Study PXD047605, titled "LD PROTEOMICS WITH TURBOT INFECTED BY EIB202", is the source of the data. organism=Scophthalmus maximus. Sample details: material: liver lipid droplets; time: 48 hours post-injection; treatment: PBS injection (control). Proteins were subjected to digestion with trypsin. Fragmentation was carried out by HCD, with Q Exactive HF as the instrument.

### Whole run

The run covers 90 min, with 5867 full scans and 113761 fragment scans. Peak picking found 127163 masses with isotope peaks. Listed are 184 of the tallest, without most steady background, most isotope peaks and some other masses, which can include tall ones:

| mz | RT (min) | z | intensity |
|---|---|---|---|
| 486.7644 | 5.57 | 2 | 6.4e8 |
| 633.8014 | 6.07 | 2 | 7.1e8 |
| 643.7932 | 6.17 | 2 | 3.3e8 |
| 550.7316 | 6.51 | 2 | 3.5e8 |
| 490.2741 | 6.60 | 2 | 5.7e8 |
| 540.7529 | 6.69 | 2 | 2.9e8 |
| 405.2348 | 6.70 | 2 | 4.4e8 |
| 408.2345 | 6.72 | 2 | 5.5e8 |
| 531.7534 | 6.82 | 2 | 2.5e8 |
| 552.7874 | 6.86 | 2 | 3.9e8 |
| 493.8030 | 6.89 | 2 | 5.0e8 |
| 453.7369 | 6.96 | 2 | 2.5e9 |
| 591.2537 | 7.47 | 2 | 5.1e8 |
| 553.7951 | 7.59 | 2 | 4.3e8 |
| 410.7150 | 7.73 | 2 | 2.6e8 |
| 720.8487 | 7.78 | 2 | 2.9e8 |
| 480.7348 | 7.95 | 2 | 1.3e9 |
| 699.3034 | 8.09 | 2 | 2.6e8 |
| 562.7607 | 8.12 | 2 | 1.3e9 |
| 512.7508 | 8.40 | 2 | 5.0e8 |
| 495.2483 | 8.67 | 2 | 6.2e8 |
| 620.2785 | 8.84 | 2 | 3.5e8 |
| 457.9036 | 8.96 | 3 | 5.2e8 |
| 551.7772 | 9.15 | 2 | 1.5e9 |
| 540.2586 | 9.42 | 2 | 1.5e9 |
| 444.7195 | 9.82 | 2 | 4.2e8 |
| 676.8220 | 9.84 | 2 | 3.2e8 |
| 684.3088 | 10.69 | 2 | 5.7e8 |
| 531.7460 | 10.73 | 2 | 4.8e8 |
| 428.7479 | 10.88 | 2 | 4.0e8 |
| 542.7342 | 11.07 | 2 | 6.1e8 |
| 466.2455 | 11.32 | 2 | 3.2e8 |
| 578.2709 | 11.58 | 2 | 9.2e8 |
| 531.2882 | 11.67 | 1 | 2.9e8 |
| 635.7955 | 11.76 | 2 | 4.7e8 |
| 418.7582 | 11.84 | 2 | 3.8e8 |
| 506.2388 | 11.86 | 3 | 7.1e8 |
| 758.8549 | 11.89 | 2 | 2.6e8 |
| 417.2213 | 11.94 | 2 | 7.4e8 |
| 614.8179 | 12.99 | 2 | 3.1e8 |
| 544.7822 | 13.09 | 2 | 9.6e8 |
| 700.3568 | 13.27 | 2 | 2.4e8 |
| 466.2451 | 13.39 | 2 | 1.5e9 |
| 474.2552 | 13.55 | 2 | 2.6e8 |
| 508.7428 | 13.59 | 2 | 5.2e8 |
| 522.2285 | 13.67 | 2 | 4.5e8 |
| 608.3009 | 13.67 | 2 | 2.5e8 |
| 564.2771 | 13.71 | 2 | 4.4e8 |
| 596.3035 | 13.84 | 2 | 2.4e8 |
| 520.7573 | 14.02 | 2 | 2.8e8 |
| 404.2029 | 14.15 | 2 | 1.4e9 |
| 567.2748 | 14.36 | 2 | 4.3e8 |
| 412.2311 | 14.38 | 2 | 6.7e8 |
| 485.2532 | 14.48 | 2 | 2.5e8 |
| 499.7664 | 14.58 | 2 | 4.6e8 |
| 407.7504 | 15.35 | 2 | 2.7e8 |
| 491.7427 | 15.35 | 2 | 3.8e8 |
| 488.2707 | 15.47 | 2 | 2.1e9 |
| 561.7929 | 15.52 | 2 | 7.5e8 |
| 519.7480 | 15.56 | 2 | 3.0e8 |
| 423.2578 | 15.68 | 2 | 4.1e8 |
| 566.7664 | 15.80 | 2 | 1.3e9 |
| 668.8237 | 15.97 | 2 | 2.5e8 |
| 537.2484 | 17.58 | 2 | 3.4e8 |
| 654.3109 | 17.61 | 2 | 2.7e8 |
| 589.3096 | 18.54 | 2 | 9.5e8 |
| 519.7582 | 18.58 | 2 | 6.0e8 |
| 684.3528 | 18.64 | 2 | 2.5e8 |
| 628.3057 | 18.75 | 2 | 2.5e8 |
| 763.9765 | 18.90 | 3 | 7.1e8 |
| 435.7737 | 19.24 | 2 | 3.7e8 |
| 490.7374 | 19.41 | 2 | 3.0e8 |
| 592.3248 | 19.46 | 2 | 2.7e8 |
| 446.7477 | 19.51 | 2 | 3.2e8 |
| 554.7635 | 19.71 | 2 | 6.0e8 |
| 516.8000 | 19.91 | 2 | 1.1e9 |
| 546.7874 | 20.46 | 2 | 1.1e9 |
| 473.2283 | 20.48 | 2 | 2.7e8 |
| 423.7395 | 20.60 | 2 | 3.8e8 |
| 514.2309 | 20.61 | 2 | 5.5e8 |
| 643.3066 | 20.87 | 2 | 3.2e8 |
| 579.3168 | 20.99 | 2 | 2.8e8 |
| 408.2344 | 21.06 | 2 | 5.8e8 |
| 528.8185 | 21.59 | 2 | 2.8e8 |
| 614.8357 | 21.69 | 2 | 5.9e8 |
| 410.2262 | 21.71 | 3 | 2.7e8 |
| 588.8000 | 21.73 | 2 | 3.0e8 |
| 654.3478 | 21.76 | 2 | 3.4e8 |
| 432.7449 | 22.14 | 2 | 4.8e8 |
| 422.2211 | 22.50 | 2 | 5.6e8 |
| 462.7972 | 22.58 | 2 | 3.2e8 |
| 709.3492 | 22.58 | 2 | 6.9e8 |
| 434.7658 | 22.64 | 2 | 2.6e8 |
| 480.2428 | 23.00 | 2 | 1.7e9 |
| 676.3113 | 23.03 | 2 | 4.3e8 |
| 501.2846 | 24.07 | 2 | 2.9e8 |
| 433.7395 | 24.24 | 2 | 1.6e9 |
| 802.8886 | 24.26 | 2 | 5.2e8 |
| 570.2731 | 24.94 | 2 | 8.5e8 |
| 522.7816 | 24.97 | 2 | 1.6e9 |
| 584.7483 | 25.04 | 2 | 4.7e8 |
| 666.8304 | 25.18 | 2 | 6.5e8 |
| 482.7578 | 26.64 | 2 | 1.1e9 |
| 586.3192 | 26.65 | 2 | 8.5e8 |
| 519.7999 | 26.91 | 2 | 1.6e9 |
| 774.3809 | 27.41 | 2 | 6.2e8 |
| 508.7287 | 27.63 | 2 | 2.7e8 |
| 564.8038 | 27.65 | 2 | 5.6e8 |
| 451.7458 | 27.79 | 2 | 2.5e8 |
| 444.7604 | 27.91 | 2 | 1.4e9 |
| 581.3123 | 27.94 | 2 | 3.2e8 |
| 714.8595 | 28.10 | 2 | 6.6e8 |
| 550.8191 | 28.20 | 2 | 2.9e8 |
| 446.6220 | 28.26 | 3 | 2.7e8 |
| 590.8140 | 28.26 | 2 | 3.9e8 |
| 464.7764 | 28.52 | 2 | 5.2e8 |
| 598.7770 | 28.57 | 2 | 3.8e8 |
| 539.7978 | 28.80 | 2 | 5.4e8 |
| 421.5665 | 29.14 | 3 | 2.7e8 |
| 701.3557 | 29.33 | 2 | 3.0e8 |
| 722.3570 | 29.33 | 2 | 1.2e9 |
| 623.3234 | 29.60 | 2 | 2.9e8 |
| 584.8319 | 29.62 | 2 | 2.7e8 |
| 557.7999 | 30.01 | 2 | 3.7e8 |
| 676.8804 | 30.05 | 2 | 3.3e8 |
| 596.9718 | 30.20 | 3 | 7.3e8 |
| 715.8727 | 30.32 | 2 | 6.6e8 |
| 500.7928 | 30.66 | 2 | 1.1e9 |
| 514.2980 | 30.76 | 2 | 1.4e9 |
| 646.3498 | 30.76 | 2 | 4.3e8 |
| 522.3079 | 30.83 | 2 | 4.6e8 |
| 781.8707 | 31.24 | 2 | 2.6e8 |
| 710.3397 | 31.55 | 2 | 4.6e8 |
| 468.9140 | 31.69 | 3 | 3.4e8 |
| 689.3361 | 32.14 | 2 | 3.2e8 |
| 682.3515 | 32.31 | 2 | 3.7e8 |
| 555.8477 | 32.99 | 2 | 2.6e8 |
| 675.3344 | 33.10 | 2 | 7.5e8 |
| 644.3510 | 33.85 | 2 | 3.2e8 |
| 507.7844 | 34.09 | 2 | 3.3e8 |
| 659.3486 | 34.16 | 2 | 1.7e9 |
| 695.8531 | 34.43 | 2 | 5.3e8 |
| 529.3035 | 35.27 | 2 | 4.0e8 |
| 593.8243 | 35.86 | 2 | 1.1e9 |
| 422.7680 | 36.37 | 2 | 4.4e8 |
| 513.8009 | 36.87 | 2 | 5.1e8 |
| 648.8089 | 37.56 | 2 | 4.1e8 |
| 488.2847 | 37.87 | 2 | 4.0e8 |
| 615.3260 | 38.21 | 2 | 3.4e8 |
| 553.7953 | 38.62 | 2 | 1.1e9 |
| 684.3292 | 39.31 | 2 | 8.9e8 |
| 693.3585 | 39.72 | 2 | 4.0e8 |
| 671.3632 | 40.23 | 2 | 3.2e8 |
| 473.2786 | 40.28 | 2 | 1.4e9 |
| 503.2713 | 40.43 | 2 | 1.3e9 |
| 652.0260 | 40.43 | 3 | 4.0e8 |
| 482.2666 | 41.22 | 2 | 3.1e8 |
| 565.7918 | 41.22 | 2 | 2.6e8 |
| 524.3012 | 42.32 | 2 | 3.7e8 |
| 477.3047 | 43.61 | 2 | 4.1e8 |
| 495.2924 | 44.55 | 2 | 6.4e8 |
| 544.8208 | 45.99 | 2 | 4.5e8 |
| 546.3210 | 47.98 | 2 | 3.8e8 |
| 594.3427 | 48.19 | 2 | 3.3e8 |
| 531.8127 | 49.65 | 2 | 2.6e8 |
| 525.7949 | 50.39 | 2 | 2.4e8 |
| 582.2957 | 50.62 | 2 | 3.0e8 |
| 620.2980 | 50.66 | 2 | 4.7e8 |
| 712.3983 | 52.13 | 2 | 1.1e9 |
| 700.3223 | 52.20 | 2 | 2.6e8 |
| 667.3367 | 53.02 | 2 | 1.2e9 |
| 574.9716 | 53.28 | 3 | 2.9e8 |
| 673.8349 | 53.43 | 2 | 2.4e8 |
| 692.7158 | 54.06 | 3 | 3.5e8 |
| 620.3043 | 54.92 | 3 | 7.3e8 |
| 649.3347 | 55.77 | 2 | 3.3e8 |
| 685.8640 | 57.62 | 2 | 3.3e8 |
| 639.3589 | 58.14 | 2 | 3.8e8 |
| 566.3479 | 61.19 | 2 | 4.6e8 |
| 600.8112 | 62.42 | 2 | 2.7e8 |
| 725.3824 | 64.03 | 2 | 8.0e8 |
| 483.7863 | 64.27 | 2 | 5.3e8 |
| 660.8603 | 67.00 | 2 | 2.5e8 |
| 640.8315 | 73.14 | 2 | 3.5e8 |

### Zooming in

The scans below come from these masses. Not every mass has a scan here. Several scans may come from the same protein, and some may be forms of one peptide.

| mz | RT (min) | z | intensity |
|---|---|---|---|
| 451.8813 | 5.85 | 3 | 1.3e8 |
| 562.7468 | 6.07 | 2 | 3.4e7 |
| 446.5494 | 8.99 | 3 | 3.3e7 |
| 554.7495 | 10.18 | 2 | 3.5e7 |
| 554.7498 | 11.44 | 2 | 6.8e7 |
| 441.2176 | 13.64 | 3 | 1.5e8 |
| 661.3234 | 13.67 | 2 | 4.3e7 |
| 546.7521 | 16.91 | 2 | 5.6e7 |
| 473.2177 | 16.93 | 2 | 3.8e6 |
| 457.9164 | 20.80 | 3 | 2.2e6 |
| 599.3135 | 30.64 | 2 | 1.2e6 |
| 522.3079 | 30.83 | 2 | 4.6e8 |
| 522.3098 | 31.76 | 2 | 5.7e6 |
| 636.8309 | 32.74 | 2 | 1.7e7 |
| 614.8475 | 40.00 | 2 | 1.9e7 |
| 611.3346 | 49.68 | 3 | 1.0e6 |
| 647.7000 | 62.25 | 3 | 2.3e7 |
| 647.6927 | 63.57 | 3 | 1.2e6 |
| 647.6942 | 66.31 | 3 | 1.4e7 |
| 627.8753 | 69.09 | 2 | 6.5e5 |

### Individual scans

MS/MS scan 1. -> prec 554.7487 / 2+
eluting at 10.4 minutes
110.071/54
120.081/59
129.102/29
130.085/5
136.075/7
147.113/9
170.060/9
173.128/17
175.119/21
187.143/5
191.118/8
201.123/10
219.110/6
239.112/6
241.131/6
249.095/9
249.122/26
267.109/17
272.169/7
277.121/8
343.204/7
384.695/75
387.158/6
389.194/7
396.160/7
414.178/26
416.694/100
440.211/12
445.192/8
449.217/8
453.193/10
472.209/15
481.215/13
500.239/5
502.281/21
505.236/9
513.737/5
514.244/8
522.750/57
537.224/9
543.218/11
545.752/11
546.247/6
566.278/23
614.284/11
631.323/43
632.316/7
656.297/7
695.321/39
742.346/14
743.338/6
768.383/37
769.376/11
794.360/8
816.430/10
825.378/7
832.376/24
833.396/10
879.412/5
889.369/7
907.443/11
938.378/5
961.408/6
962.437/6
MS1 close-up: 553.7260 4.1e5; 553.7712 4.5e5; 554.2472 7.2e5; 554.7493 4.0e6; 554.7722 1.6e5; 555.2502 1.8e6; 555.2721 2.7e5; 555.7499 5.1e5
Top hit: FEHELMM(+15.99)R
Estimated probability: 55%
Other possibilities: FEHELM(+15.99)MR, probability 45%
Ions assigned for the first candidate: Imm-H (110.071), Imm-F (120.081), y1 (175.119), internal EH-CO (239.112), a2 (249.122), internal EH (267.109), b2 (277.121), y6-CH4SO(2+) (384.695), y3-CH4SO (389.194), b3-H2O (396.160), b3 (414.178), y6(2+) (416.694), y7-CH4SO(2+) (449.217), y3 (453.193), y7-H2O(2+) (472.209), y7(2+) (481.215), y4-CH4SO (502.281), prec-CH4SO(2+) (522.750), b4 (543.218), prec-H2O(2+) (545.752), y4 (566.278), y5-CH4SO (631.323), b5 (656.297), y5 (695.321), y6-CH4SO (768.383), y6 (832.376), y7 (961.408)

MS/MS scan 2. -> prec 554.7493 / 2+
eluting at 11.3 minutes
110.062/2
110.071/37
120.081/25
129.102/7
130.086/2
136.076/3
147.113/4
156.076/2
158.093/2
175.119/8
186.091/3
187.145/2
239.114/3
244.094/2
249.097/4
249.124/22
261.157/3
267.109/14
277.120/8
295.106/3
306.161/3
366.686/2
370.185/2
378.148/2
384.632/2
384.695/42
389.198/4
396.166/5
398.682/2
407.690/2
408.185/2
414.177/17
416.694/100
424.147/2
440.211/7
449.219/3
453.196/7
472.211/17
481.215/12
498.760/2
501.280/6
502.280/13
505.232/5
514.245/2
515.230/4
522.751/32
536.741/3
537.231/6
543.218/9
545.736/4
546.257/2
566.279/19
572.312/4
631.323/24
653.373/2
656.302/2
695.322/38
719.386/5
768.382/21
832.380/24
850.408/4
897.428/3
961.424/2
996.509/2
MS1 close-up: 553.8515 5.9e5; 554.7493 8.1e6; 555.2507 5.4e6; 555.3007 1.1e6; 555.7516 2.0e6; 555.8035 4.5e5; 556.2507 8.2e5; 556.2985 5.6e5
Top hit: FEHELM(+15.99)MR
Estimated probability: 90%
Other possibilities: FEHELMM(+15.99)R, probability 10%
Ions assigned for the first candidate: Imm-H (110.071), Imm-F (120.081), y1-NH3 (158.093), y1 (175.119), internal EH-CO (239.114), internal EH-H2O (249.097), a2 (249.124), internal EH (267.109), b2 (277.120), y2 (306.161), y6-CH4SO(2+) (384.695), y3-CH4SO (389.198), b3-H2O (396.166), y6-H2O(2+) (407.690), y6-NH3(2+) (408.185), b3 (414.177), y6(2+) (416.694), y7-CH4SO(2+) (449.219), y3 (453.196), y7-H2O(2+) (472.211), y7(2+) (481.215), y4-CH4SO (502.280), prec-CH4SO(2+) (522.751), b4 (543.218), y4 (566.279), y5-CH4SO (631.323), b5 (656.302), y5 (695.322), y6-CH4SO (768.382), y6 (832.380), y7-CH4SO (897.428), y7 (961.424)

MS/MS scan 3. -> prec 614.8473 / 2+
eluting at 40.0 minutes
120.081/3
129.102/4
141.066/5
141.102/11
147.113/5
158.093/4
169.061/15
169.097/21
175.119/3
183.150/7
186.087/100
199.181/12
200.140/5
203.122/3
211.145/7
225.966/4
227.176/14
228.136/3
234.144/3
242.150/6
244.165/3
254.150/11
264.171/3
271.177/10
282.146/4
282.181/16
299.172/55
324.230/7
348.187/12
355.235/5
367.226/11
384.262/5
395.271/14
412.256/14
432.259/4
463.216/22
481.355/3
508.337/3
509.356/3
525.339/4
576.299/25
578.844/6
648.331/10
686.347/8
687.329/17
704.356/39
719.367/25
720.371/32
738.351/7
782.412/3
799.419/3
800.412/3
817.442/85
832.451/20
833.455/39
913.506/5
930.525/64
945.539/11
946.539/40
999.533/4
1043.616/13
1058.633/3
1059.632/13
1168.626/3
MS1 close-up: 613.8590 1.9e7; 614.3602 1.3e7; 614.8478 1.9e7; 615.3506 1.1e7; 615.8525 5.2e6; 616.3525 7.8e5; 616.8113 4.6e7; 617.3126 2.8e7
Top hit: ANILLQIDNSK
Estimated probability: 99%
Other possibilities: n/a
Ions assigned: y1-H2O (129.102), y1 (147.113), a2 (158.093), b2-NH3 (169.061), b2 (186.087), internal IL-CO (199.181), internal NI-CO (200.140), internal IL (227.176), internal NI (228.136), y2 (234.144), internal LQ (242.150), a3 (271.177), b3-NH3 (282.146), b3 (299.172), y3 (348.187), internal LLQ (355.235), a4 (384.262), b4 (412.256), y4 (463.216), b5 (525.339), y5 (576.299), y6-H2O (686.347), y6-NH3 (687.329), y6 (704.356), y7-NH3 (800.412), y7 (817.442), y8-NH3 (913.506), y8 (930.525), y9 (1043.616)

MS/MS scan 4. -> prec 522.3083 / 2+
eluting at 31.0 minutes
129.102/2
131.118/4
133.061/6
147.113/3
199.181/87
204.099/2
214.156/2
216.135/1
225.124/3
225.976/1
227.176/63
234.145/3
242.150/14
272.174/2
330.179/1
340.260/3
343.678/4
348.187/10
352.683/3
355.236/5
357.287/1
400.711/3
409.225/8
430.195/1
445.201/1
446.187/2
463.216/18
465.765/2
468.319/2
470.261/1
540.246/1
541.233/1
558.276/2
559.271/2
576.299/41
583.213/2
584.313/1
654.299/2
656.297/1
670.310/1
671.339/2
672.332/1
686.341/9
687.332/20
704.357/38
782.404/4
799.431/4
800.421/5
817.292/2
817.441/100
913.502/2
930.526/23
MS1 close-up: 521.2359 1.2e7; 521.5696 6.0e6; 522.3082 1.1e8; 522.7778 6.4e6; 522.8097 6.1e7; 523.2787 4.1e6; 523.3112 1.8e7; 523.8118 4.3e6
Against scan 3, the neutral mass is about 185.08 Da lighter. Recurring here: that scan's y1, y2, y3, y4, y5, y6, y7 and y8. Shifted by that mass: that scan's b4 to 227.176 (b2 here), b5 to 340.260 (b3 here).
Top hit: ILLQIDNSK
Estimated probability: 99%
Other possibilities: n/a
Ions assigned: y1-H2O (129.102), y1 (147.113), a2 (199.181), internal LQ-CO (214.156), y2-H2O (216.135), b2 (227.176), y2 (234.145), internal LQ (242.150), y3-H2O (330.179), b3 (340.260), y6-H2O(2+) (343.678), y3 (348.187), y6(2+) (352.683), internal LLQ (355.236), y7-NH3(2+) (400.711), y7(2+) (409.225), internal IDNS (430.195), y4-H2O (445.201), y4-NH3 (446.187), y4 (463.216), y8(2+) (465.765), b4 (468.319), internal LQID (470.261), y5-NH3 (559.271), y5 (576.299), y6-H2O (686.341), y6-NH3 (687.332), y6 (704.357), y7-H2O (799.431), y7-NH3 (800.421), y7 (817.441), y8-NH3 (913.502), y8 (930.526)

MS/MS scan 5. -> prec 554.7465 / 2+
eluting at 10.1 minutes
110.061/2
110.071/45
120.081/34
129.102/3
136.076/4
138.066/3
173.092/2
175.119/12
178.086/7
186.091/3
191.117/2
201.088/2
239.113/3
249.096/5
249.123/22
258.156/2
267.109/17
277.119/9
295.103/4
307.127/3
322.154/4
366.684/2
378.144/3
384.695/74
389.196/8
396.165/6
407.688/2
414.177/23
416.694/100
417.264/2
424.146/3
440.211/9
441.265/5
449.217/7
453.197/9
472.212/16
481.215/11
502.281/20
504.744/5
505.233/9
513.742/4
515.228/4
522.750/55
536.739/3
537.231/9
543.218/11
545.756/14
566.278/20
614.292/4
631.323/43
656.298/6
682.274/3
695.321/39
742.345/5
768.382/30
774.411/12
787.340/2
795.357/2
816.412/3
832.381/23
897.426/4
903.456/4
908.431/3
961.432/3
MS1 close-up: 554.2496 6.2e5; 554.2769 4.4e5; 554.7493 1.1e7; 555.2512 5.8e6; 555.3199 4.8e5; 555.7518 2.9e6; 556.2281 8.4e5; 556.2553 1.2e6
The same precursor as scan 2. A modification may sit on another residue here, which would move the fragments between the two sites. Shared peaks include scan 2's y1, y3, y4, y5, y6, y6(2+), y7 and y7(2+).
Top hit: FEHELMM(+15.99)R
Estimated probability: 90%
Other possibilities: n/a
Ions assigned: Imm-H (110.071), Imm-F (120.081), y1 (175.119), internal EH-CO (239.113), internal EH-H2O (249.096), a2 (249.123), y2-CH4SO (258.156), internal EH (267.109), b2 (277.119), y2 (322.154), y6-CH4SO(2+) (384.695), y3-CH4SO (389.196), b3-H2O (396.165), y6-H2O(2+) (407.688), b3 (414.177), y6(2+) (416.694), y7-CH4SO(2+) (449.217), y3 (453.197), y7-H2O(2+) (472.212), y7(2+) (481.215), y4-CH4SO (502.281), a4 (515.228), prec-CH4SO(2+) (522.750), b4 (543.218), y4 (566.278), y5-CH4SO (631.323), b5 (656.298), y5 (695.321), y6-CH4SO (768.382), b6 (787.340), y6 (832.381), y7-CH4SO (897.426), y7 (961.432)

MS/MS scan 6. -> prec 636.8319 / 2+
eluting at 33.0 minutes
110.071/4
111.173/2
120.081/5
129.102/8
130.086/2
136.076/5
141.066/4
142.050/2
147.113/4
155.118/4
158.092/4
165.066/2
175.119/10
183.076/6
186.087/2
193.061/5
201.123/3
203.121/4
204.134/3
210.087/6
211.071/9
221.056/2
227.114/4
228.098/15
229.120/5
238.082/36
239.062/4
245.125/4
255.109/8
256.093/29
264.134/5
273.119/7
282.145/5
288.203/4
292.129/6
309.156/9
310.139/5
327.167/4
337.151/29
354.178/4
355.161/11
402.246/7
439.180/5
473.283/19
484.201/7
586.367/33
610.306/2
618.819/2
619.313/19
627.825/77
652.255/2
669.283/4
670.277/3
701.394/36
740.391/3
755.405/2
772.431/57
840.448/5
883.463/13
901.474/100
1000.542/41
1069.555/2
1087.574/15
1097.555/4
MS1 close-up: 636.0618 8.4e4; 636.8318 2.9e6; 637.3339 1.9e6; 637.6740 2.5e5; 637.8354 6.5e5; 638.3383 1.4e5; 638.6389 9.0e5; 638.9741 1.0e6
Top hit: (+57.02)-QSVEADIANLR
Estimated probability: 80%
Other possibilities: something unlisted, probability 20%
Ions assigned: a1 (158.092), y1 (175.119), b1 (186.087), internal VE-CO (201.123), internal VE (229.120), a2 (245.125), b2-H2O (255.109), b2-NH3 (256.093), b2 (273.119), y2 (288.203), b3-H2O (354.178), b3-NH3 (355.161), y3 (402.246), y4 (473.283), b4-NH3 (484.201), y5 (586.367), prec-H2O(2+) (627.825), b6-H2O (669.283), y6 (701.394), y7-NH3 (755.405), y7 (772.431), y8-H2O (883.463), y8 (901.474), y9 (1000.542), y10-H2O (1069.555), y10 (1087.574)

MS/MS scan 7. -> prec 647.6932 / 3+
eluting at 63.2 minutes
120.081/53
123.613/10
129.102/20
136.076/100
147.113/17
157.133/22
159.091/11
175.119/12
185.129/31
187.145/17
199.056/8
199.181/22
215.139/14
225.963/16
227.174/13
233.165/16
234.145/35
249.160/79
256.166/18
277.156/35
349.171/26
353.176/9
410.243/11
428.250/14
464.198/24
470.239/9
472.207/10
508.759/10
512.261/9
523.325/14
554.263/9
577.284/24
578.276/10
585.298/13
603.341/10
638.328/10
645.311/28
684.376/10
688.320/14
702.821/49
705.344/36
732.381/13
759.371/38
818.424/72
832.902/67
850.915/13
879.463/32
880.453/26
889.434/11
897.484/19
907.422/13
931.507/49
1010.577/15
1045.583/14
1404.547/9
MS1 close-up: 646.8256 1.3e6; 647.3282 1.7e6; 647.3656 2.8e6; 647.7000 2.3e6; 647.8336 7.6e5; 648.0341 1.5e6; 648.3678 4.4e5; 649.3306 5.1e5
Top hit: IAAATIGNANILLQIDN(+0.98)SK
Estimated probability: 99%
Other possibilities: n/a
Ions assigned: y1-H2O (129.102), y1 (147.113), a2 (157.133), b2 (185.129), y2 (234.145), b3 (256.166), y3 (349.171), y6(2+) (353.176), b5-H2O (410.243), b5 (428.250), y4 (464.198), internal QIDN(+0.98) (472.207), b6-H2O (523.325), y5 (577.284), y6-NH3 (688.320), y6 (705.344), y7 (818.424), b10-H2O (879.463), b10-NH3 (880.453), b10 (897.484), y8 (931.507), b11 (1010.577)

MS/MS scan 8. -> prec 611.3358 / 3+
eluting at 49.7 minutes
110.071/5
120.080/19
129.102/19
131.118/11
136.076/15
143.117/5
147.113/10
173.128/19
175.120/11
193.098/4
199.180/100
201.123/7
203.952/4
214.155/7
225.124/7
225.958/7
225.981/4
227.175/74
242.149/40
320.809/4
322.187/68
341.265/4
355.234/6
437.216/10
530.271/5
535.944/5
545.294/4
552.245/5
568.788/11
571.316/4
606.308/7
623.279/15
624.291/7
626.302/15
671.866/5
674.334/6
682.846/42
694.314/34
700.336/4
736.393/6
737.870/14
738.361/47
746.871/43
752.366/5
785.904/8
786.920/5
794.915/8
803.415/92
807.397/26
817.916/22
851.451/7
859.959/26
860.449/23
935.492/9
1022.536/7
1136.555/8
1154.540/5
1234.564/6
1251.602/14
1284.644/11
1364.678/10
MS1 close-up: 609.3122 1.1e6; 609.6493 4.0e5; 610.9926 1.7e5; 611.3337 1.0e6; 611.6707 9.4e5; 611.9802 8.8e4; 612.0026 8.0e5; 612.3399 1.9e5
Relative to scan 4, this peptide measures about 788.38 Da heavier. Shared peaks include that scan's b2. Shifted by that mass: that scan's y1 to 935.492 (y8 here), y2 to 1022.536 (y9 here), y3 to 1136.555 (y10 here), y4 to 1251.602 (y11 here), y5 to 1364.678 (y12 here).
Top hit: ILLQIDNSKLAADDFR
Estimated probability: 99%
Other possibilities: n/a
Ions assigned: Imm-F (120.080), y1 (175.120), a2 (199.180), internal LQ-CO (214.155), b2 (227.175), internal LQ (242.149), y2 (322.187), internal LLQ (355.234), y3 (437.216), y14(3+) (535.944), y4 (552.245), y10(2+) (568.788), y5 (623.279), y11(2+) (626.302), y12-NH3(2+) (674.334), y12(2+) (682.846), y6 (694.314), y13-H2O(2+) (737.870), y13-NH3(2+) (738.361), y13(2+) (746.871), y14-NH3(2+) (794.915), y14(2+) (803.415), y7 (807.397), y15-NH3(2+) (851.451), y15(2+) (859.959), y8 (935.492), y9 (1022.536), y10 (1136.555), y11-NH3 (1234.564), y11 (1251.602), y12 (1364.678)

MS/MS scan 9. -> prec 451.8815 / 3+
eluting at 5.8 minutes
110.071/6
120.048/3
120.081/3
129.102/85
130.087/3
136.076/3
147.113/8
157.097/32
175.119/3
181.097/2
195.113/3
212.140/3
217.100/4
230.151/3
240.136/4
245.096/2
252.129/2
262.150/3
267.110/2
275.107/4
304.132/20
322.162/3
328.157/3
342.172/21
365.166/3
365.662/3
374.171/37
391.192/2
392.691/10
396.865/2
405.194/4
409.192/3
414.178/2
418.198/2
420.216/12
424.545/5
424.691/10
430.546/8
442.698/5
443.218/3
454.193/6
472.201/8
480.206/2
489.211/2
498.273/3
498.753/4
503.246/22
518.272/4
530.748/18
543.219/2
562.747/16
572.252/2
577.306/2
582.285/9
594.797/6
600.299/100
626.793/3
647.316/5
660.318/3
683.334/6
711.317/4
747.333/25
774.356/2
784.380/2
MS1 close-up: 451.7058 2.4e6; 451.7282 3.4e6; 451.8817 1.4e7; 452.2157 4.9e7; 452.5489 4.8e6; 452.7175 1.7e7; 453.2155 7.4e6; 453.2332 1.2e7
Top hit: TKFEHELM(+15.99)M(+15.99)R
Estimated probability: 90%
Other possibilities: n/a
Ions assigned: Imm-H (110.071), Imm-F (120.081), y1 (175.119), b2-H2O (212.140), b2 (230.151), b5(2+) (322.162), y6-CH4SO(2+) (392.691), y3-CH4SO (405.194), y9(3+) (418.198), y6(2+) (424.691), prec-CH4SO(3+) (430.546), y7-H2O(2+) (480.206), y7(2+) (489.211), y4-CH4SO (518.272), y8-CH4SO(2+) (530.748), y8(2+) (562.747), y9-CH4SO(2+) (594.797), y9(2+) (626.793), y5-CH4SO (647.316), y5 (711.317), y6-CH4SO (784.380)
Probably co-isolated: GVM(+15.99)PPGSDK (2+), giving y1 (147.113), b2 (157.097), b3 (304.132), y5 (503.246), y6 (600.299), y7 (747.333)

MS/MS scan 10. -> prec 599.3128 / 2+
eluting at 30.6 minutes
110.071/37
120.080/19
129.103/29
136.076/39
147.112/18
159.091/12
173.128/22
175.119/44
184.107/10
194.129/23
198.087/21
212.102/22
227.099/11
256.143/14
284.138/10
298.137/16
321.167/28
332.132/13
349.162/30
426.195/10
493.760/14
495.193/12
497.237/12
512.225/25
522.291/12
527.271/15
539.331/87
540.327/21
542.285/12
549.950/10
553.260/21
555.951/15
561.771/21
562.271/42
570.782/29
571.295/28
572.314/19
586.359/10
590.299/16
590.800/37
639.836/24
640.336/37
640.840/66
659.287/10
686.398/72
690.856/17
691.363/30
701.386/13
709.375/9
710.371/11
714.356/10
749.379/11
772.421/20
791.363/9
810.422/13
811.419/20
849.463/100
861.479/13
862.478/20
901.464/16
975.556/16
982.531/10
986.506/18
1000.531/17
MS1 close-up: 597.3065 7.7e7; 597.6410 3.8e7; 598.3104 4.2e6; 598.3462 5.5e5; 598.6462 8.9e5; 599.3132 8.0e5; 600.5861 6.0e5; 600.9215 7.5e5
Top hit: QS(-18.01)VEADIANLR
Estimated probability: 65%
Other possibilities: something unlisted, probability 35%
Ions assigned: y1 (175.119), b2 (198.087), b4 (426.195), b5 (497.237), y5 (586.359), prec-H2O(2+) (590.299), prec-NH3(2+) (590.800), y6 (701.386), y7 (772.421), y8 (901.464), y9-H2O (982.531), y9 (1000.531)

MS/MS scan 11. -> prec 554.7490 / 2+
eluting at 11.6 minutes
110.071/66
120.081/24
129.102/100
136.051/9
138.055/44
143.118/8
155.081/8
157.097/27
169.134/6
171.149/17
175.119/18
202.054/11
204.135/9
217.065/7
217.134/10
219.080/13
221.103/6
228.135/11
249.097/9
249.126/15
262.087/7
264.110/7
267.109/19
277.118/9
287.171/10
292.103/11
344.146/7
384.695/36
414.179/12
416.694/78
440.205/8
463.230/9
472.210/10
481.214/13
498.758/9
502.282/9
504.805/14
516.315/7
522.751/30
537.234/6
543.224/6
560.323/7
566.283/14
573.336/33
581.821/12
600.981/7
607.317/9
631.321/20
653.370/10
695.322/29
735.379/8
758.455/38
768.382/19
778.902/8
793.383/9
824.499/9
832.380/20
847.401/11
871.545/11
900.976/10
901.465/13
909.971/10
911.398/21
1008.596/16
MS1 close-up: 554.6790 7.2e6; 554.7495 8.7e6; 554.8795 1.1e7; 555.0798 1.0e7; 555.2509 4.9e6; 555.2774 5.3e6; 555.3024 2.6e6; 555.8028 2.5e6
The same precursor as scan 2 and at about the same time. A modification may sit on another residue here, which would move the fragments between the two sites. Shared peaks include scan 2's b3, b4, y1, y4, y5, y6, y6(2+) and y7(2+).
Top hit: FEHELMM(+15.99)R
Estimated probability: 50%
Other possibilities: FEHELM(+15.99)MR, probability 50%
Ions assigned for the first candidate: Imm-H (110.071), Imm-F (120.081), y1 (175.119), a2 (249.126), b2 (277.118), y6-CH4SO(2+) (384.695), b3 (414.179), y6(2+) (416.694), y7-H2O(2+) (472.210), y7(2+) (481.214), y4-CH4SO (502.282), prec-CH4SO(2+) (522.751), b4 (543.224), y4 (566.283), y5-CH4SO (631.321), y5 (695.322), y6-CH4SO (768.382), y6 (832.380)

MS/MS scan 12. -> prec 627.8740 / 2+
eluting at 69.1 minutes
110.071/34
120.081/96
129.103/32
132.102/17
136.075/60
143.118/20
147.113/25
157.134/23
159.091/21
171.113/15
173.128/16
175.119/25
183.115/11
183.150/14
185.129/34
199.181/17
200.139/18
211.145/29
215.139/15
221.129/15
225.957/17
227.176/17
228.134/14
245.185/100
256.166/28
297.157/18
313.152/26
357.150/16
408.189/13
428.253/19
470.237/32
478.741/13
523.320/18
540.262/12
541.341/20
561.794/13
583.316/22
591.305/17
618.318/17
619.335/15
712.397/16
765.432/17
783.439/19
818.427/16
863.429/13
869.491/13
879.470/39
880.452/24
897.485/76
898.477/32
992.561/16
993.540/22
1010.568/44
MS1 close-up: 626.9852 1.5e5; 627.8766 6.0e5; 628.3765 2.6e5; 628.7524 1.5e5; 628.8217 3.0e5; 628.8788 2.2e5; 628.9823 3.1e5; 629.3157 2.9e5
Compared with scan 7, this peptide measures about 686.32 Da lighter. Shared peaks include that scan's b2, b3, b5, b10 and b11. Moved by the same mass: scan 7's y7 to 132.102 (y1 here), y8 to 245.185 (y2 here).
Top hit: IAAATIGNANILL
Estimated probability: 99%
Other possibilities: n/a
Ions assigned: y1 (132.102), a2 (157.134), b2 (185.129), y2-H2O (227.176), y2 (245.185), b3 (256.166), internal GNAN (357.150), b5 (428.253), b6-H2O (523.320), b6 (541.341), b8 (712.397), b9-H2O (765.432), b9 (783.439), a10 (869.491), b10-H2O (879.470), b10-NH3 (880.452), b10 (897.485), b11-H2O (992.561), b11-NH3 (993.540), b11 (1010.568)

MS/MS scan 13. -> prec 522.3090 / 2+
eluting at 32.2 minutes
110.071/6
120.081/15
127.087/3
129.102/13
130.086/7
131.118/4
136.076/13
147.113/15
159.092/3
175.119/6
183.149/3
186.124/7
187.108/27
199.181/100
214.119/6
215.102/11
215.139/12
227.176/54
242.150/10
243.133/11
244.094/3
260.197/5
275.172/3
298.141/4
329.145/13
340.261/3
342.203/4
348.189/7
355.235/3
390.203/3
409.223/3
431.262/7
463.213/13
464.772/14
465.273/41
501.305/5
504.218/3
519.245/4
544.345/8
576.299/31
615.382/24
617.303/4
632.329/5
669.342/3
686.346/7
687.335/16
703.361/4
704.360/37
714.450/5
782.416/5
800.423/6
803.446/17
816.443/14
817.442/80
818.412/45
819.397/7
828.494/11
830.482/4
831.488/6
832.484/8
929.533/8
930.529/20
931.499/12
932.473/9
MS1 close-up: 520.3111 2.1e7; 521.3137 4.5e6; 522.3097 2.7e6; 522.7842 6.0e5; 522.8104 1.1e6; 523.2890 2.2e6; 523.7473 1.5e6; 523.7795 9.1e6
The same precursor as scan 4. The peaks in common include scan 4's y1, y3, y4, y5, y6, y7, y7(2+) and y8.
Top hit: ILLQIDNSK
Estimated probability: 99%
Other possibilities: n/a
Ions assigned: y1-H2O (129.102), y1-NH3 (130.086), y1 (147.113), a2 (199.181), b2 (227.176), internal LQ (242.150), b3 (340.261), y3 (348.189), internal LLQ (355.235), y7(2+) (409.223), y4 (463.213), y5 (576.299), y6-H2O (686.346), y6-NH3 (687.335), y6 (704.360), y7-NH3 (800.423), y7 (817.442), y8 (930.529)

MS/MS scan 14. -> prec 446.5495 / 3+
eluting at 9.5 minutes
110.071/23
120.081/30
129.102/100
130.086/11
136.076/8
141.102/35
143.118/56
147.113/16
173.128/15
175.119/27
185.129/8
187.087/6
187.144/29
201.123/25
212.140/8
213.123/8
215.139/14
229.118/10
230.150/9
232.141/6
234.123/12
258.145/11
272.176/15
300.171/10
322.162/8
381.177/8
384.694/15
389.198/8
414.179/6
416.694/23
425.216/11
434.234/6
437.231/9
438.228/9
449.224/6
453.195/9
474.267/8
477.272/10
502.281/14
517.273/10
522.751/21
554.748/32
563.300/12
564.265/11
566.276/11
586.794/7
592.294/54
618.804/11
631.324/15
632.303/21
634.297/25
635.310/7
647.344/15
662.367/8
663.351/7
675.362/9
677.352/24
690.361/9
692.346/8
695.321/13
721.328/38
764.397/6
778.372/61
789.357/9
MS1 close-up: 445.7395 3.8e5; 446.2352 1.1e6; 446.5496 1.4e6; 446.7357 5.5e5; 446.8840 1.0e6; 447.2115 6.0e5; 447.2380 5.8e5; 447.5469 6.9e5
Compared with scan 9, the neutral mass is about 16.00 Da lighter. Recurring here: scan 9's b2, b5(2+) and y1. Shifted by that mass, divided by the ion's charge: scan 9's y5 to 695.321, y6(2+) to 416.694, y8(2+) to 554.748.
Top hit: TKFEHELMM(+15.99)R
Estimated probability: 50%
Other possibilities: TKFEHELM(+15.99)MR, probability 45%
Ions assigned for the first candidate: Imm-H (110.071), Imm-F (120.081), y1 (175.119), b2-H2O (212.140), b2-NH3 (213.123), b2 (230.150), b5(2+) (322.162), y6-CH4SO(2+) (384.694), y3-CH4SO (389.198), y6(2+) (416.694), prec-CH4SO(3+) (425.216), y3 (453.195), y4-CH4SO (502.281), y8-CH4SO(2+) (522.751), y8(2+) (554.748), y4 (566.276), y5-CH4SO (631.324), y5 (695.321)

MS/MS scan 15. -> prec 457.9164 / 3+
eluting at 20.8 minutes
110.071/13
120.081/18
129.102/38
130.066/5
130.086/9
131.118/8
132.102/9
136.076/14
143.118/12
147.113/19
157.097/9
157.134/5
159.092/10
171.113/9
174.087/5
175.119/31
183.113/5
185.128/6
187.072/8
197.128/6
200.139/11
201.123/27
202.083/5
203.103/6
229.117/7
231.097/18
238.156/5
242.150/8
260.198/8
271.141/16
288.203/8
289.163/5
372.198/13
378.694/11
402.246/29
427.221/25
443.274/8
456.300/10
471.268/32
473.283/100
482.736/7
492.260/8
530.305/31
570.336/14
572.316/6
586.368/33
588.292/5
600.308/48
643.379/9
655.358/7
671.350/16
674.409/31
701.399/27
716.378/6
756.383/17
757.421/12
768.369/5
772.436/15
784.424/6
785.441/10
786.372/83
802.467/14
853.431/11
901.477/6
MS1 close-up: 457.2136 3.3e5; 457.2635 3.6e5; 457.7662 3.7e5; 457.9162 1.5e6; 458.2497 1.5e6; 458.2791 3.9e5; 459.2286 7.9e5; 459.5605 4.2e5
Top hit: RQSVEADIANLR
Estimated probability: 99%
Other possibilities: n/a
Ions assigned: internal IA-CO (157.134), y1 (175.119), internal IA (185.128), internal AD (187.072), internal VE-CO (201.123), internal VE (229.117), y2 (288.203), b3 (372.198), y3 (402.246), a4 (443.274), b4 (471.268), y4 (473.283), y9-NH3(2+) (492.260), a5 (572.316), y5 (586.368), b5 (600.308), b6 (671.350), y6 (701.399), b7-H2O (768.369), y7 (772.436), b7 (786.372), y8 (901.477)

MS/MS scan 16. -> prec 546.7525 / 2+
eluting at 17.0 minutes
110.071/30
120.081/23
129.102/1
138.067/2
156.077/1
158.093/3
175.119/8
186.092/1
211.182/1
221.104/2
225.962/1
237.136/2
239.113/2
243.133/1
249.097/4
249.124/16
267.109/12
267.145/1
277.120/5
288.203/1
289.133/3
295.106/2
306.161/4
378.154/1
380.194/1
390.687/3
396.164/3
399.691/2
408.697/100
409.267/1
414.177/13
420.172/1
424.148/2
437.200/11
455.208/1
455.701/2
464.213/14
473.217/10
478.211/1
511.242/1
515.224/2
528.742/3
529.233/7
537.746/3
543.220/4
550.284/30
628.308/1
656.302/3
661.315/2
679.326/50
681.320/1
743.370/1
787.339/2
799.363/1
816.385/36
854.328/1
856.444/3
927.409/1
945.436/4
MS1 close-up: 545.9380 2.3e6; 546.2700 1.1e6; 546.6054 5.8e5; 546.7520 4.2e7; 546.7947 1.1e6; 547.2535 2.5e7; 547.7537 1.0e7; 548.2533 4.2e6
Compared with scan 5, this peptide measures about 15.99 Da lighter. Recurring here: that scan's b2, b3, b4, b5, b6 and y1. Shifted by that mass: that scan's y2 to 306.161, y3 to 437.200, y4 to 550.284, y5 to 679.326, y6 to 816.385.
Top hit: FEHELMMR
Estimated probability: 99%
Other possibilities: n/a
Ions assigned: Imm-H (110.071), Imm-F (120.081), y1-NH3 (158.093), y1 (175.119), internal EH-CO (239.113), internal EL (243.133), internal EH-H2O (249.097), a2 (249.124), internal EH (267.109), b2 (277.120), y2-NH3 (289.133), y2 (306.161), internal HEL (380.194), b3-H2O (396.164), y6-H2O(2+) (399.691), y6(2+) (408.697), b3 (414.177), y3-NH3 (420.172), y3 (437.200), y7-H2O(2+) (464.213), y7(2+) (473.217), a4 (515.224), prec-H2O(2+) (537.746), b4 (543.220), y4 (550.284), a5 (628.308), b5 (656.302), y5-H2O (661.315), y5 (679.326), b6 (787.339), y6-NH3 (799.363), y6 (816.385), y7-H2O (927.409), y7 (945.436)

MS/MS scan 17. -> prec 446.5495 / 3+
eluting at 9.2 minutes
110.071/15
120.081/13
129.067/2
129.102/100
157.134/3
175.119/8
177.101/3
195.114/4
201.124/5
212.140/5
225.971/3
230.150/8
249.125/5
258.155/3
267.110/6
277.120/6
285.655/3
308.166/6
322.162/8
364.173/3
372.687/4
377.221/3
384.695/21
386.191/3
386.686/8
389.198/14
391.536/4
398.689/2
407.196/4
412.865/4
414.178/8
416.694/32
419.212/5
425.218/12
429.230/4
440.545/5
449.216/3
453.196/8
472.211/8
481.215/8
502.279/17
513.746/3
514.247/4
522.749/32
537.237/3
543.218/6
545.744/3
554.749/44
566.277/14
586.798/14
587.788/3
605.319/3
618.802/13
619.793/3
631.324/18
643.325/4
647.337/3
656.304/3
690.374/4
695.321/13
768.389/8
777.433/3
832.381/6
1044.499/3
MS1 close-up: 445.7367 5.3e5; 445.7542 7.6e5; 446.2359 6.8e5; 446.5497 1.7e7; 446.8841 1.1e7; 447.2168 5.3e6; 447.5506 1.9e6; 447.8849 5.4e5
Relative to scan 9, the neutral mass is about 16.00 Da lighter. The peaks in common include scan 9's b2, b5(2+) and y1. Shifted by that mass, divided by the ion's charge: scan 9's y5 to 695.321, y6(2+) to 416.694, y7(2+) to 481.215, y8(2+) to 554.749, y9(2+) to 618.802.
Top hit: TKFEHELM(+15.99)MR
Estimated probability: 60%
Other possibilities: TKFEHELMM(+15.99)R, probability 40%
Ions assigned for the first candidate: Imm-H (110.071), Imm-F (120.081), y1 (175.119), b2-H2O (212.140), b2 (230.150), b5(2+) (322.162), b3 (377.221), y6-CH4SO(2+) (384.695), b6(2+) (386.686), y3-CH4SO (389.198), y9(3+) (412.865), internal FEH (414.178), y6(2+) (416.694), prec-CH4SO(3+) (425.218), prec-H2O(3+) (440.545), y7-CH4SO(2+) (449.216), y3 (453.196), y7-H2O(2+) (472.211), y7(2+) (481.215), y4-CH4SO (502.279), y8-CH4SO(2+) (522.749), internal FEHE (543.218), y8-H2O(2+) (545.744), y8(2+) (554.749), y4 (566.277), y9-CH4SO(2+) (586.798), y9(2+) (618.802), y5-CH4SO (631.324), b5 (643.325), y5 (695.321), y6 (832.381), y8-CH4SO (1044.499)

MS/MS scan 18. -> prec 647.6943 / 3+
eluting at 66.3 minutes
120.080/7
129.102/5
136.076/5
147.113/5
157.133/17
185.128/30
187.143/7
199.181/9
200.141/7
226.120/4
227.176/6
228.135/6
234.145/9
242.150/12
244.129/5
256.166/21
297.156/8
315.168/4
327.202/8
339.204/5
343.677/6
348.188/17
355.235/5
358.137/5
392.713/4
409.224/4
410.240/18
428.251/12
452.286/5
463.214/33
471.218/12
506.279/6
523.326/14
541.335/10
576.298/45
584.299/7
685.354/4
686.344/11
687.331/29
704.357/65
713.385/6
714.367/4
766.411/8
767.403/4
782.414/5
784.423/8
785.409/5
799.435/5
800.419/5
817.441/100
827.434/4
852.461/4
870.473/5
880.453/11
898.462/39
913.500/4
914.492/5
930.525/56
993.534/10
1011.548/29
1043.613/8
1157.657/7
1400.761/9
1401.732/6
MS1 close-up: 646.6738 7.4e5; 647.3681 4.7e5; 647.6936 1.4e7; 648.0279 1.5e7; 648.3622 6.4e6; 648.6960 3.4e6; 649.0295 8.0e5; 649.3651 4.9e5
The same precursor as scan 7, but 3 min later. A modification may sit on another residue here, which would move the fragments between the two sites. Shared peaks include scan 7's b2, b3, b5, y1 and y2.
Top hit: IAAATIGN(+0.98)ANILLQIDNSK
Estimated probability: 95%
Other possibilities: n/a
Ions assigned: y1-H2O (129.102), y1 (147.113), a2 (157.133), b2 (185.128), internal IL-CO (199.181), internal NI-CO (200.141), internal AAT-H2O (226.120), internal IL (227.176), internal NI (228.135), y2 (234.145), internal LQ (242.150), internal AAT (244.129), b3 (256.166), internal AAAT (315.168), b4 (327.202), y6-H2O(2+) (343.677), y3 (348.188), internal LLQ (355.235), internal GN(+0.98)AN (358.137), y7(2+) (409.224), b5-H2O (410.240), b5 (428.251), y4 (463.214), internal QIDN (471.218), b6-H2O (523.326), b6 (541.335), y5 (576.298), y6-H2O (686.344), y6-NH3 (687.331), y6 (704.357), b8 (713.385), b9-H2O (766.411), b9 (784.423), y7-H2O (799.435), y7-NH3 (800.419), y7 (817.441), a10 (870.473), b10-H2O (880.453), b10 (898.462), y8-NH3 (913.500), y18(2+) (914.492), y8 (930.525), b11-H2O (993.534), b11 (1011.548), y9 (1043.613), y10 (1157.657)

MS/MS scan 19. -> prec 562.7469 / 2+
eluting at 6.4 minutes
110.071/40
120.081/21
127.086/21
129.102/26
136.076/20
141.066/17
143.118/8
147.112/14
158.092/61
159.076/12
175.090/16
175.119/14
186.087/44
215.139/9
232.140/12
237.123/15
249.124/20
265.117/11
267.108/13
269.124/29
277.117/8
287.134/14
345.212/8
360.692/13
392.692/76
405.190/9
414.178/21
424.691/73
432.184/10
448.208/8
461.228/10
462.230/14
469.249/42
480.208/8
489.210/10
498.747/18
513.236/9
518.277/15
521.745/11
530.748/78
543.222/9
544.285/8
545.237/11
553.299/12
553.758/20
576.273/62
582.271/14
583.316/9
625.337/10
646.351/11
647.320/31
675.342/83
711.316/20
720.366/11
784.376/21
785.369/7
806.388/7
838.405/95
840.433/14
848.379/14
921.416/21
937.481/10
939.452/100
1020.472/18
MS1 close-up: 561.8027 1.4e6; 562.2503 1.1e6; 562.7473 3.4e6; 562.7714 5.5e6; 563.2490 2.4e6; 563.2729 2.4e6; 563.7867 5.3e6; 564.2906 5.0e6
Against scan 2, the neutral mass is about 16.00 Da heavier. Recurring here: scan 2's b2, b3, b4 and y1. Moved by the same mass, divided by the ion's charge: that scan's y4 to 582.271, y5 to 711.316, y6 to 848.379, y6(2+) to 424.691, y7(2+) to 489.210.
Top hit: FEHELM(+15.99)M(+15.99)R
Estimated probability: 99%
Other possibilities: n/a
Ions assigned: Imm-H (110.071), Imm-F (120.081), y1-NH3 (158.092), y1 (175.119), a2 (249.124), b2 (277.117), y6-CH4SO(2+) (392.692), y3-CH4SO (405.190), b3 (414.178), y6(2+) (424.691), y7-H2O(2+) (480.208), y7(2+) (489.210), y4-CH4SO (518.277), prec-CH4SO(2+) (530.748), b4 (543.222), y4 (582.271), y5-CH4SO (647.320), y5 (711.316), y6-CH4SO (784.376), y6 (848.379)
Probably co-isolated: NATYVNTEGR (2+), giving b2 (186.087), y2 (232.140), b3 (287.134), y4 (462.230), y5 (576.273), y6 (675.342), y7 (838.405), y8 (939.452)

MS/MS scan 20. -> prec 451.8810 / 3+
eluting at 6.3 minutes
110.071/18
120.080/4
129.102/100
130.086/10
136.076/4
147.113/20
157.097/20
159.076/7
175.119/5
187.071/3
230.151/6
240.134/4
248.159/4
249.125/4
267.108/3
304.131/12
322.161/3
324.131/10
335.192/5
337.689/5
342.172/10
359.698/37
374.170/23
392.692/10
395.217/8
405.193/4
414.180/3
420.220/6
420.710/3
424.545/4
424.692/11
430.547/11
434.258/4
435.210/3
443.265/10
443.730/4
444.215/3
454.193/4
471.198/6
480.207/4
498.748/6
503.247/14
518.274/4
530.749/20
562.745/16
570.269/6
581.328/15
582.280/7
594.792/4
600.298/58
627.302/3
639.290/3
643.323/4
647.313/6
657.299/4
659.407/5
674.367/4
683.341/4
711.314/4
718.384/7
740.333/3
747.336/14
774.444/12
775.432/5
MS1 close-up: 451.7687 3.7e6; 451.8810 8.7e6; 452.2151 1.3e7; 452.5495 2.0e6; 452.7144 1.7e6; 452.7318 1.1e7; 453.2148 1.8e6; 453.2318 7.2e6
Same precursor as scan 9. The peaks in common include that scan's b2, b5(2+), y1, y5, y6(2+) and y8(2+).
Top hit: TKFEHELM(+15.99)M(+15.99)R
Estimated probability: 90%
Other possibilities: n/a
Ions assigned: Imm-H (110.071), Imm-F (120.080), y1 (175.119), b2 (230.151), b5(2+) (322.161), y6-CH4SO(2+) (392.692), y3-CH4SO (405.193), y6(2+) (424.692), prec-CH4SO(3+) (430.547), y7-H2O(2+) (480.207), y4-CH4SO (518.274), y8-CH4SO(2+) (530.749), y8(2+) (562.745), y4 (582.280), b5 (643.323), y5 (711.314)
Probably co-isolated: DAHFVSTK (2+), giving y1 (147.113), b2 (187.071), y2 (248.159), b3 (324.131), y3 (335.192), y4 (434.258), b4 (471.198), b5 (570.269), y5 (581.328), b6 (657.299), y6 (718.384)

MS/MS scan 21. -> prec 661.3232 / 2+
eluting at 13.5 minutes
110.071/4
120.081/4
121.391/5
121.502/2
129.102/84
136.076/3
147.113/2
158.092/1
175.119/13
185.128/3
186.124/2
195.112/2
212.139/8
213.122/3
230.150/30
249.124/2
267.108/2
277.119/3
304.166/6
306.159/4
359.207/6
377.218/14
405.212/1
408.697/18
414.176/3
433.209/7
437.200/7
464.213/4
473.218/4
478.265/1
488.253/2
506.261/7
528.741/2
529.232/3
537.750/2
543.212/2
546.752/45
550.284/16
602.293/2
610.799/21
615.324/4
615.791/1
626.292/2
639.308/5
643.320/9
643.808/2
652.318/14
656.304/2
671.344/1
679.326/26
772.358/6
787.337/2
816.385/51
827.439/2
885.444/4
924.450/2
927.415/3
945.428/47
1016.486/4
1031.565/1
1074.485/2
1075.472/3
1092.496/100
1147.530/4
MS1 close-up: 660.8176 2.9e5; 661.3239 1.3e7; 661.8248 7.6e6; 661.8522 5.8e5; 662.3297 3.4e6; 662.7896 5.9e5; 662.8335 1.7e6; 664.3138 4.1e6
Compared with scan 20, this peptide measures about 31.99 Da lighter. The peaks in common include scan 20's b2, b5 and y1. Shifted by that mass, divided by the ion's charge: that scan's y4 to 550.284, y5 to 679.326, y6(2+) to 408.697, y8(2+) to 546.752.
Top hit: TKFEHELMMR
Estimated probability: 99%
Other possibilities: n/a
Ions assigned: Imm-H (110.071), Imm-F (120.081), y1-NH3 (158.092), y1 (175.119), b2-H2O (212.139), b2-NH3 (213.122), b2 (230.150), internal FE-CO (249.124), internal EH (267.108), internal FE (277.119), y2 (306.159), b3-H2O (359.207), b3 (377.218), internal KFE (405.212), y6(2+) (408.697), internal FEH (414.176), y3 (437.200), y7-H2O(2+) (464.213), y7(2+) (473.218), a4 (478.265), b4-H2O (488.253), b4 (506.261), y8-H2O(2+) (537.750), y8(2+) (546.752), y4 (550.284), y9(2+) (610.799), a5 (615.324), b5-NH3 (626.292), b5 (643.320), prec-H2O(2+) (652.318), y5 (679.326), b6 (772.358), y6 (816.385), b7 (885.444), y7-H2O (927.415), y7 (945.428), b8 (1016.486), y8-H2O (1074.485), y8-NH3 (1075.472), y8 (1092.496), b9 (1147.530)

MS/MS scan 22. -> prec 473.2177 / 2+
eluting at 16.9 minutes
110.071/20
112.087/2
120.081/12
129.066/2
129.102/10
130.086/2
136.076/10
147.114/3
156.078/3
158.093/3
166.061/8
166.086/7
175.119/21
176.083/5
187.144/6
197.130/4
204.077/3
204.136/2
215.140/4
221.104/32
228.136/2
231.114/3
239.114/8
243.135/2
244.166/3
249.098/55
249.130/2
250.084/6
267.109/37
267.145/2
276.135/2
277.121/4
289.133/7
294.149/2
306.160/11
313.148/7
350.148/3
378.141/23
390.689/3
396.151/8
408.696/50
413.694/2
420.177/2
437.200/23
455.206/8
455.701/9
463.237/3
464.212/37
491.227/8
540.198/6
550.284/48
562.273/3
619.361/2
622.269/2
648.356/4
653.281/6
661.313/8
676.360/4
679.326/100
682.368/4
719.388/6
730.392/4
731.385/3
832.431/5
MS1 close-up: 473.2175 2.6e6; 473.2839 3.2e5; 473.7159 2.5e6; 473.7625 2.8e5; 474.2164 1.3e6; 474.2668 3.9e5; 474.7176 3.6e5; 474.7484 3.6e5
Against scan 16, the neutral mass is about 147.07 Da lighter. The two peak together, so the shorter may have broken off the longer in the ion source. Shared peaks include scan 16's y1, y2, y3, y4, y5 and y6(2+). Moved by the same mass: scan 16's b3 to 267.109 (b2 here), b4 to 396.151 (b3 here).
Top hit: EHELMMR
Estimated probability: 99%
Other possibilities: n/a
Ions assigned: Imm-H (110.071), Imm-R-NH3 (112.087), y1-NH3 (158.093), y1 (175.119), internal EL-CO (215.140), a2 (239.114), internal EL (243.135), b2-H2O (249.098), b2 (267.109), y2-NH3 (289.133), y2 (306.160), b3-H2O (378.141), b3 (396.151), y6(2+) (408.696), y3-NH3 (420.177), y3 (437.200), prec-H2O(2+) (464.212), b4-H2O (491.227), y4 (550.284), b5-H2O (622.269), y5-H2O (661.313), y5 (679.326)

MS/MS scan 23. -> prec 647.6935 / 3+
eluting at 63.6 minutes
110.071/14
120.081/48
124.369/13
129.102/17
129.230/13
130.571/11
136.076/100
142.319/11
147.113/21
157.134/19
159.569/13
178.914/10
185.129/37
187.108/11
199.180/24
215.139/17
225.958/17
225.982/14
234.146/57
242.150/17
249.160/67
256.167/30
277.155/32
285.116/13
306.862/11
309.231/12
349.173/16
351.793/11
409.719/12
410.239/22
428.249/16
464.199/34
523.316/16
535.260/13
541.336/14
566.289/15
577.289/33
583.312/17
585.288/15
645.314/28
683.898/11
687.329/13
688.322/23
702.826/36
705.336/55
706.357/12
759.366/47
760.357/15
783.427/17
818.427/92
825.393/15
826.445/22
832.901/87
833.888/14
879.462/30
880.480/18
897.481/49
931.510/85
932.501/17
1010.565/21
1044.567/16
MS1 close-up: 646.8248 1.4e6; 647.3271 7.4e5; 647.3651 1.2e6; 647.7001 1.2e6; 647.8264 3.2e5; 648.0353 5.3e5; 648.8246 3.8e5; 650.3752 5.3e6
Same precursor as scan 7 and at about the same time. Shared peaks include scan 7's y1, y2, y3, y4, y5, y6, y7 and y8.
Top hit: IAAATIGNANILLQIDN(+0.98)SK
Estimated probability: 99%
Other possibilities: n/a
Ions assigned: y1-H2O (129.102), y1 (147.113), a2 (157.134), b2 (185.129), internal TI (215.139), y2 (234.146), internal LQ (242.150), b3 (256.167), y3 (349.173), y7(2+) (409.719), b5-H2O (410.239), b5 (428.249), y4 (464.199), b6 (541.336), y5 (577.289), y6-H2O (687.329), y6-NH3 (688.322), y6 (705.336), y7 (818.427), b10-H2O (879.462), b10 (897.481), y8 (931.510), b11 (1010.565)

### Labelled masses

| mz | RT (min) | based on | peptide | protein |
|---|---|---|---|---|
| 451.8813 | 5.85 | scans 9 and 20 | TKFEHELM(+15.99)M(+15.99)R | krt94 (or a close relative) |
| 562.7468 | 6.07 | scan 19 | FEHELM(+15.99)M(+15.99)R | krt94 (or a close relative) |
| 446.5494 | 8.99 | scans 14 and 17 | TKFEHELM(+15.99)MR (site uncertain) | krt94 (or a close relative) |
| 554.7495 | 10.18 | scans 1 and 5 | FEHELMM(+15.99)R | krt94 (or a close relative) |
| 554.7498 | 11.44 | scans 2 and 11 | FEHELM(+15.99)MR (site uncertain) | krt94 (or a close relative) |
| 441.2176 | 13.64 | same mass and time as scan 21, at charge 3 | TKFEHELMMR | krt94 (or a close relative) |
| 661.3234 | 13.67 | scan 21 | TKFEHELMMR | krt94 (or a close relative) |
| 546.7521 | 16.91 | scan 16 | FEHELMMR | krt94 (or a close relative) |
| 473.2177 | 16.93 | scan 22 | EHELMMR | krt94 (or a close relative) |
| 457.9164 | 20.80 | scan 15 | RQSVEADIANLR | krt94 (or a close relative) |
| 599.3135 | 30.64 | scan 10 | QS(-18.01)VEADIANLR (uncertain) | krt94 (or a close relative), if the peptide is right |
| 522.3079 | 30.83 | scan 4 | ILLQIDNSK | krt94 (or a close relative) |
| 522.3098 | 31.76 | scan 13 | ILLQIDNSK | krt94 (or a close relative) |
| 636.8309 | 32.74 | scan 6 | (+57.02)-QSVEADIANLR (uncertain) | krt94 (or a close relative), if the peptide is right |
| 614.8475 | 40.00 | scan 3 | ANILLQIDNSK | krt94 (or a close relative) |
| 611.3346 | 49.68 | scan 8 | ILLQIDNSKLAADDFR | krt94 (or a close relative) |
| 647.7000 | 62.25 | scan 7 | IAAATIGNANILLQIDN(+0.98)SK | krt94 (or a close relative) |
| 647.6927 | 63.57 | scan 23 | IAAATIGNANILLQIDN(+0.98)SK | krt94 (or a close relative) |
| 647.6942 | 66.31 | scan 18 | IAAATIGN(+0.98)ANILLQIDNSK | krt94 (or a close relative) |
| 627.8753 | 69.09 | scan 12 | IAAATIGNANILL | krt94 (or a close relative) |

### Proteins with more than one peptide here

- Scans 1, 2, 3, 4, 5, 7, 8, 9, 11, 12, 13, 14, 15, 16, 17, 18, 19, 20, 21, 22 and 23: 9 peptides of Keratin 93 (krt94, A0A6A4SY98). These scans cover residues 141-187 of its 410 residues. Scans 6 and 10 may belong here too.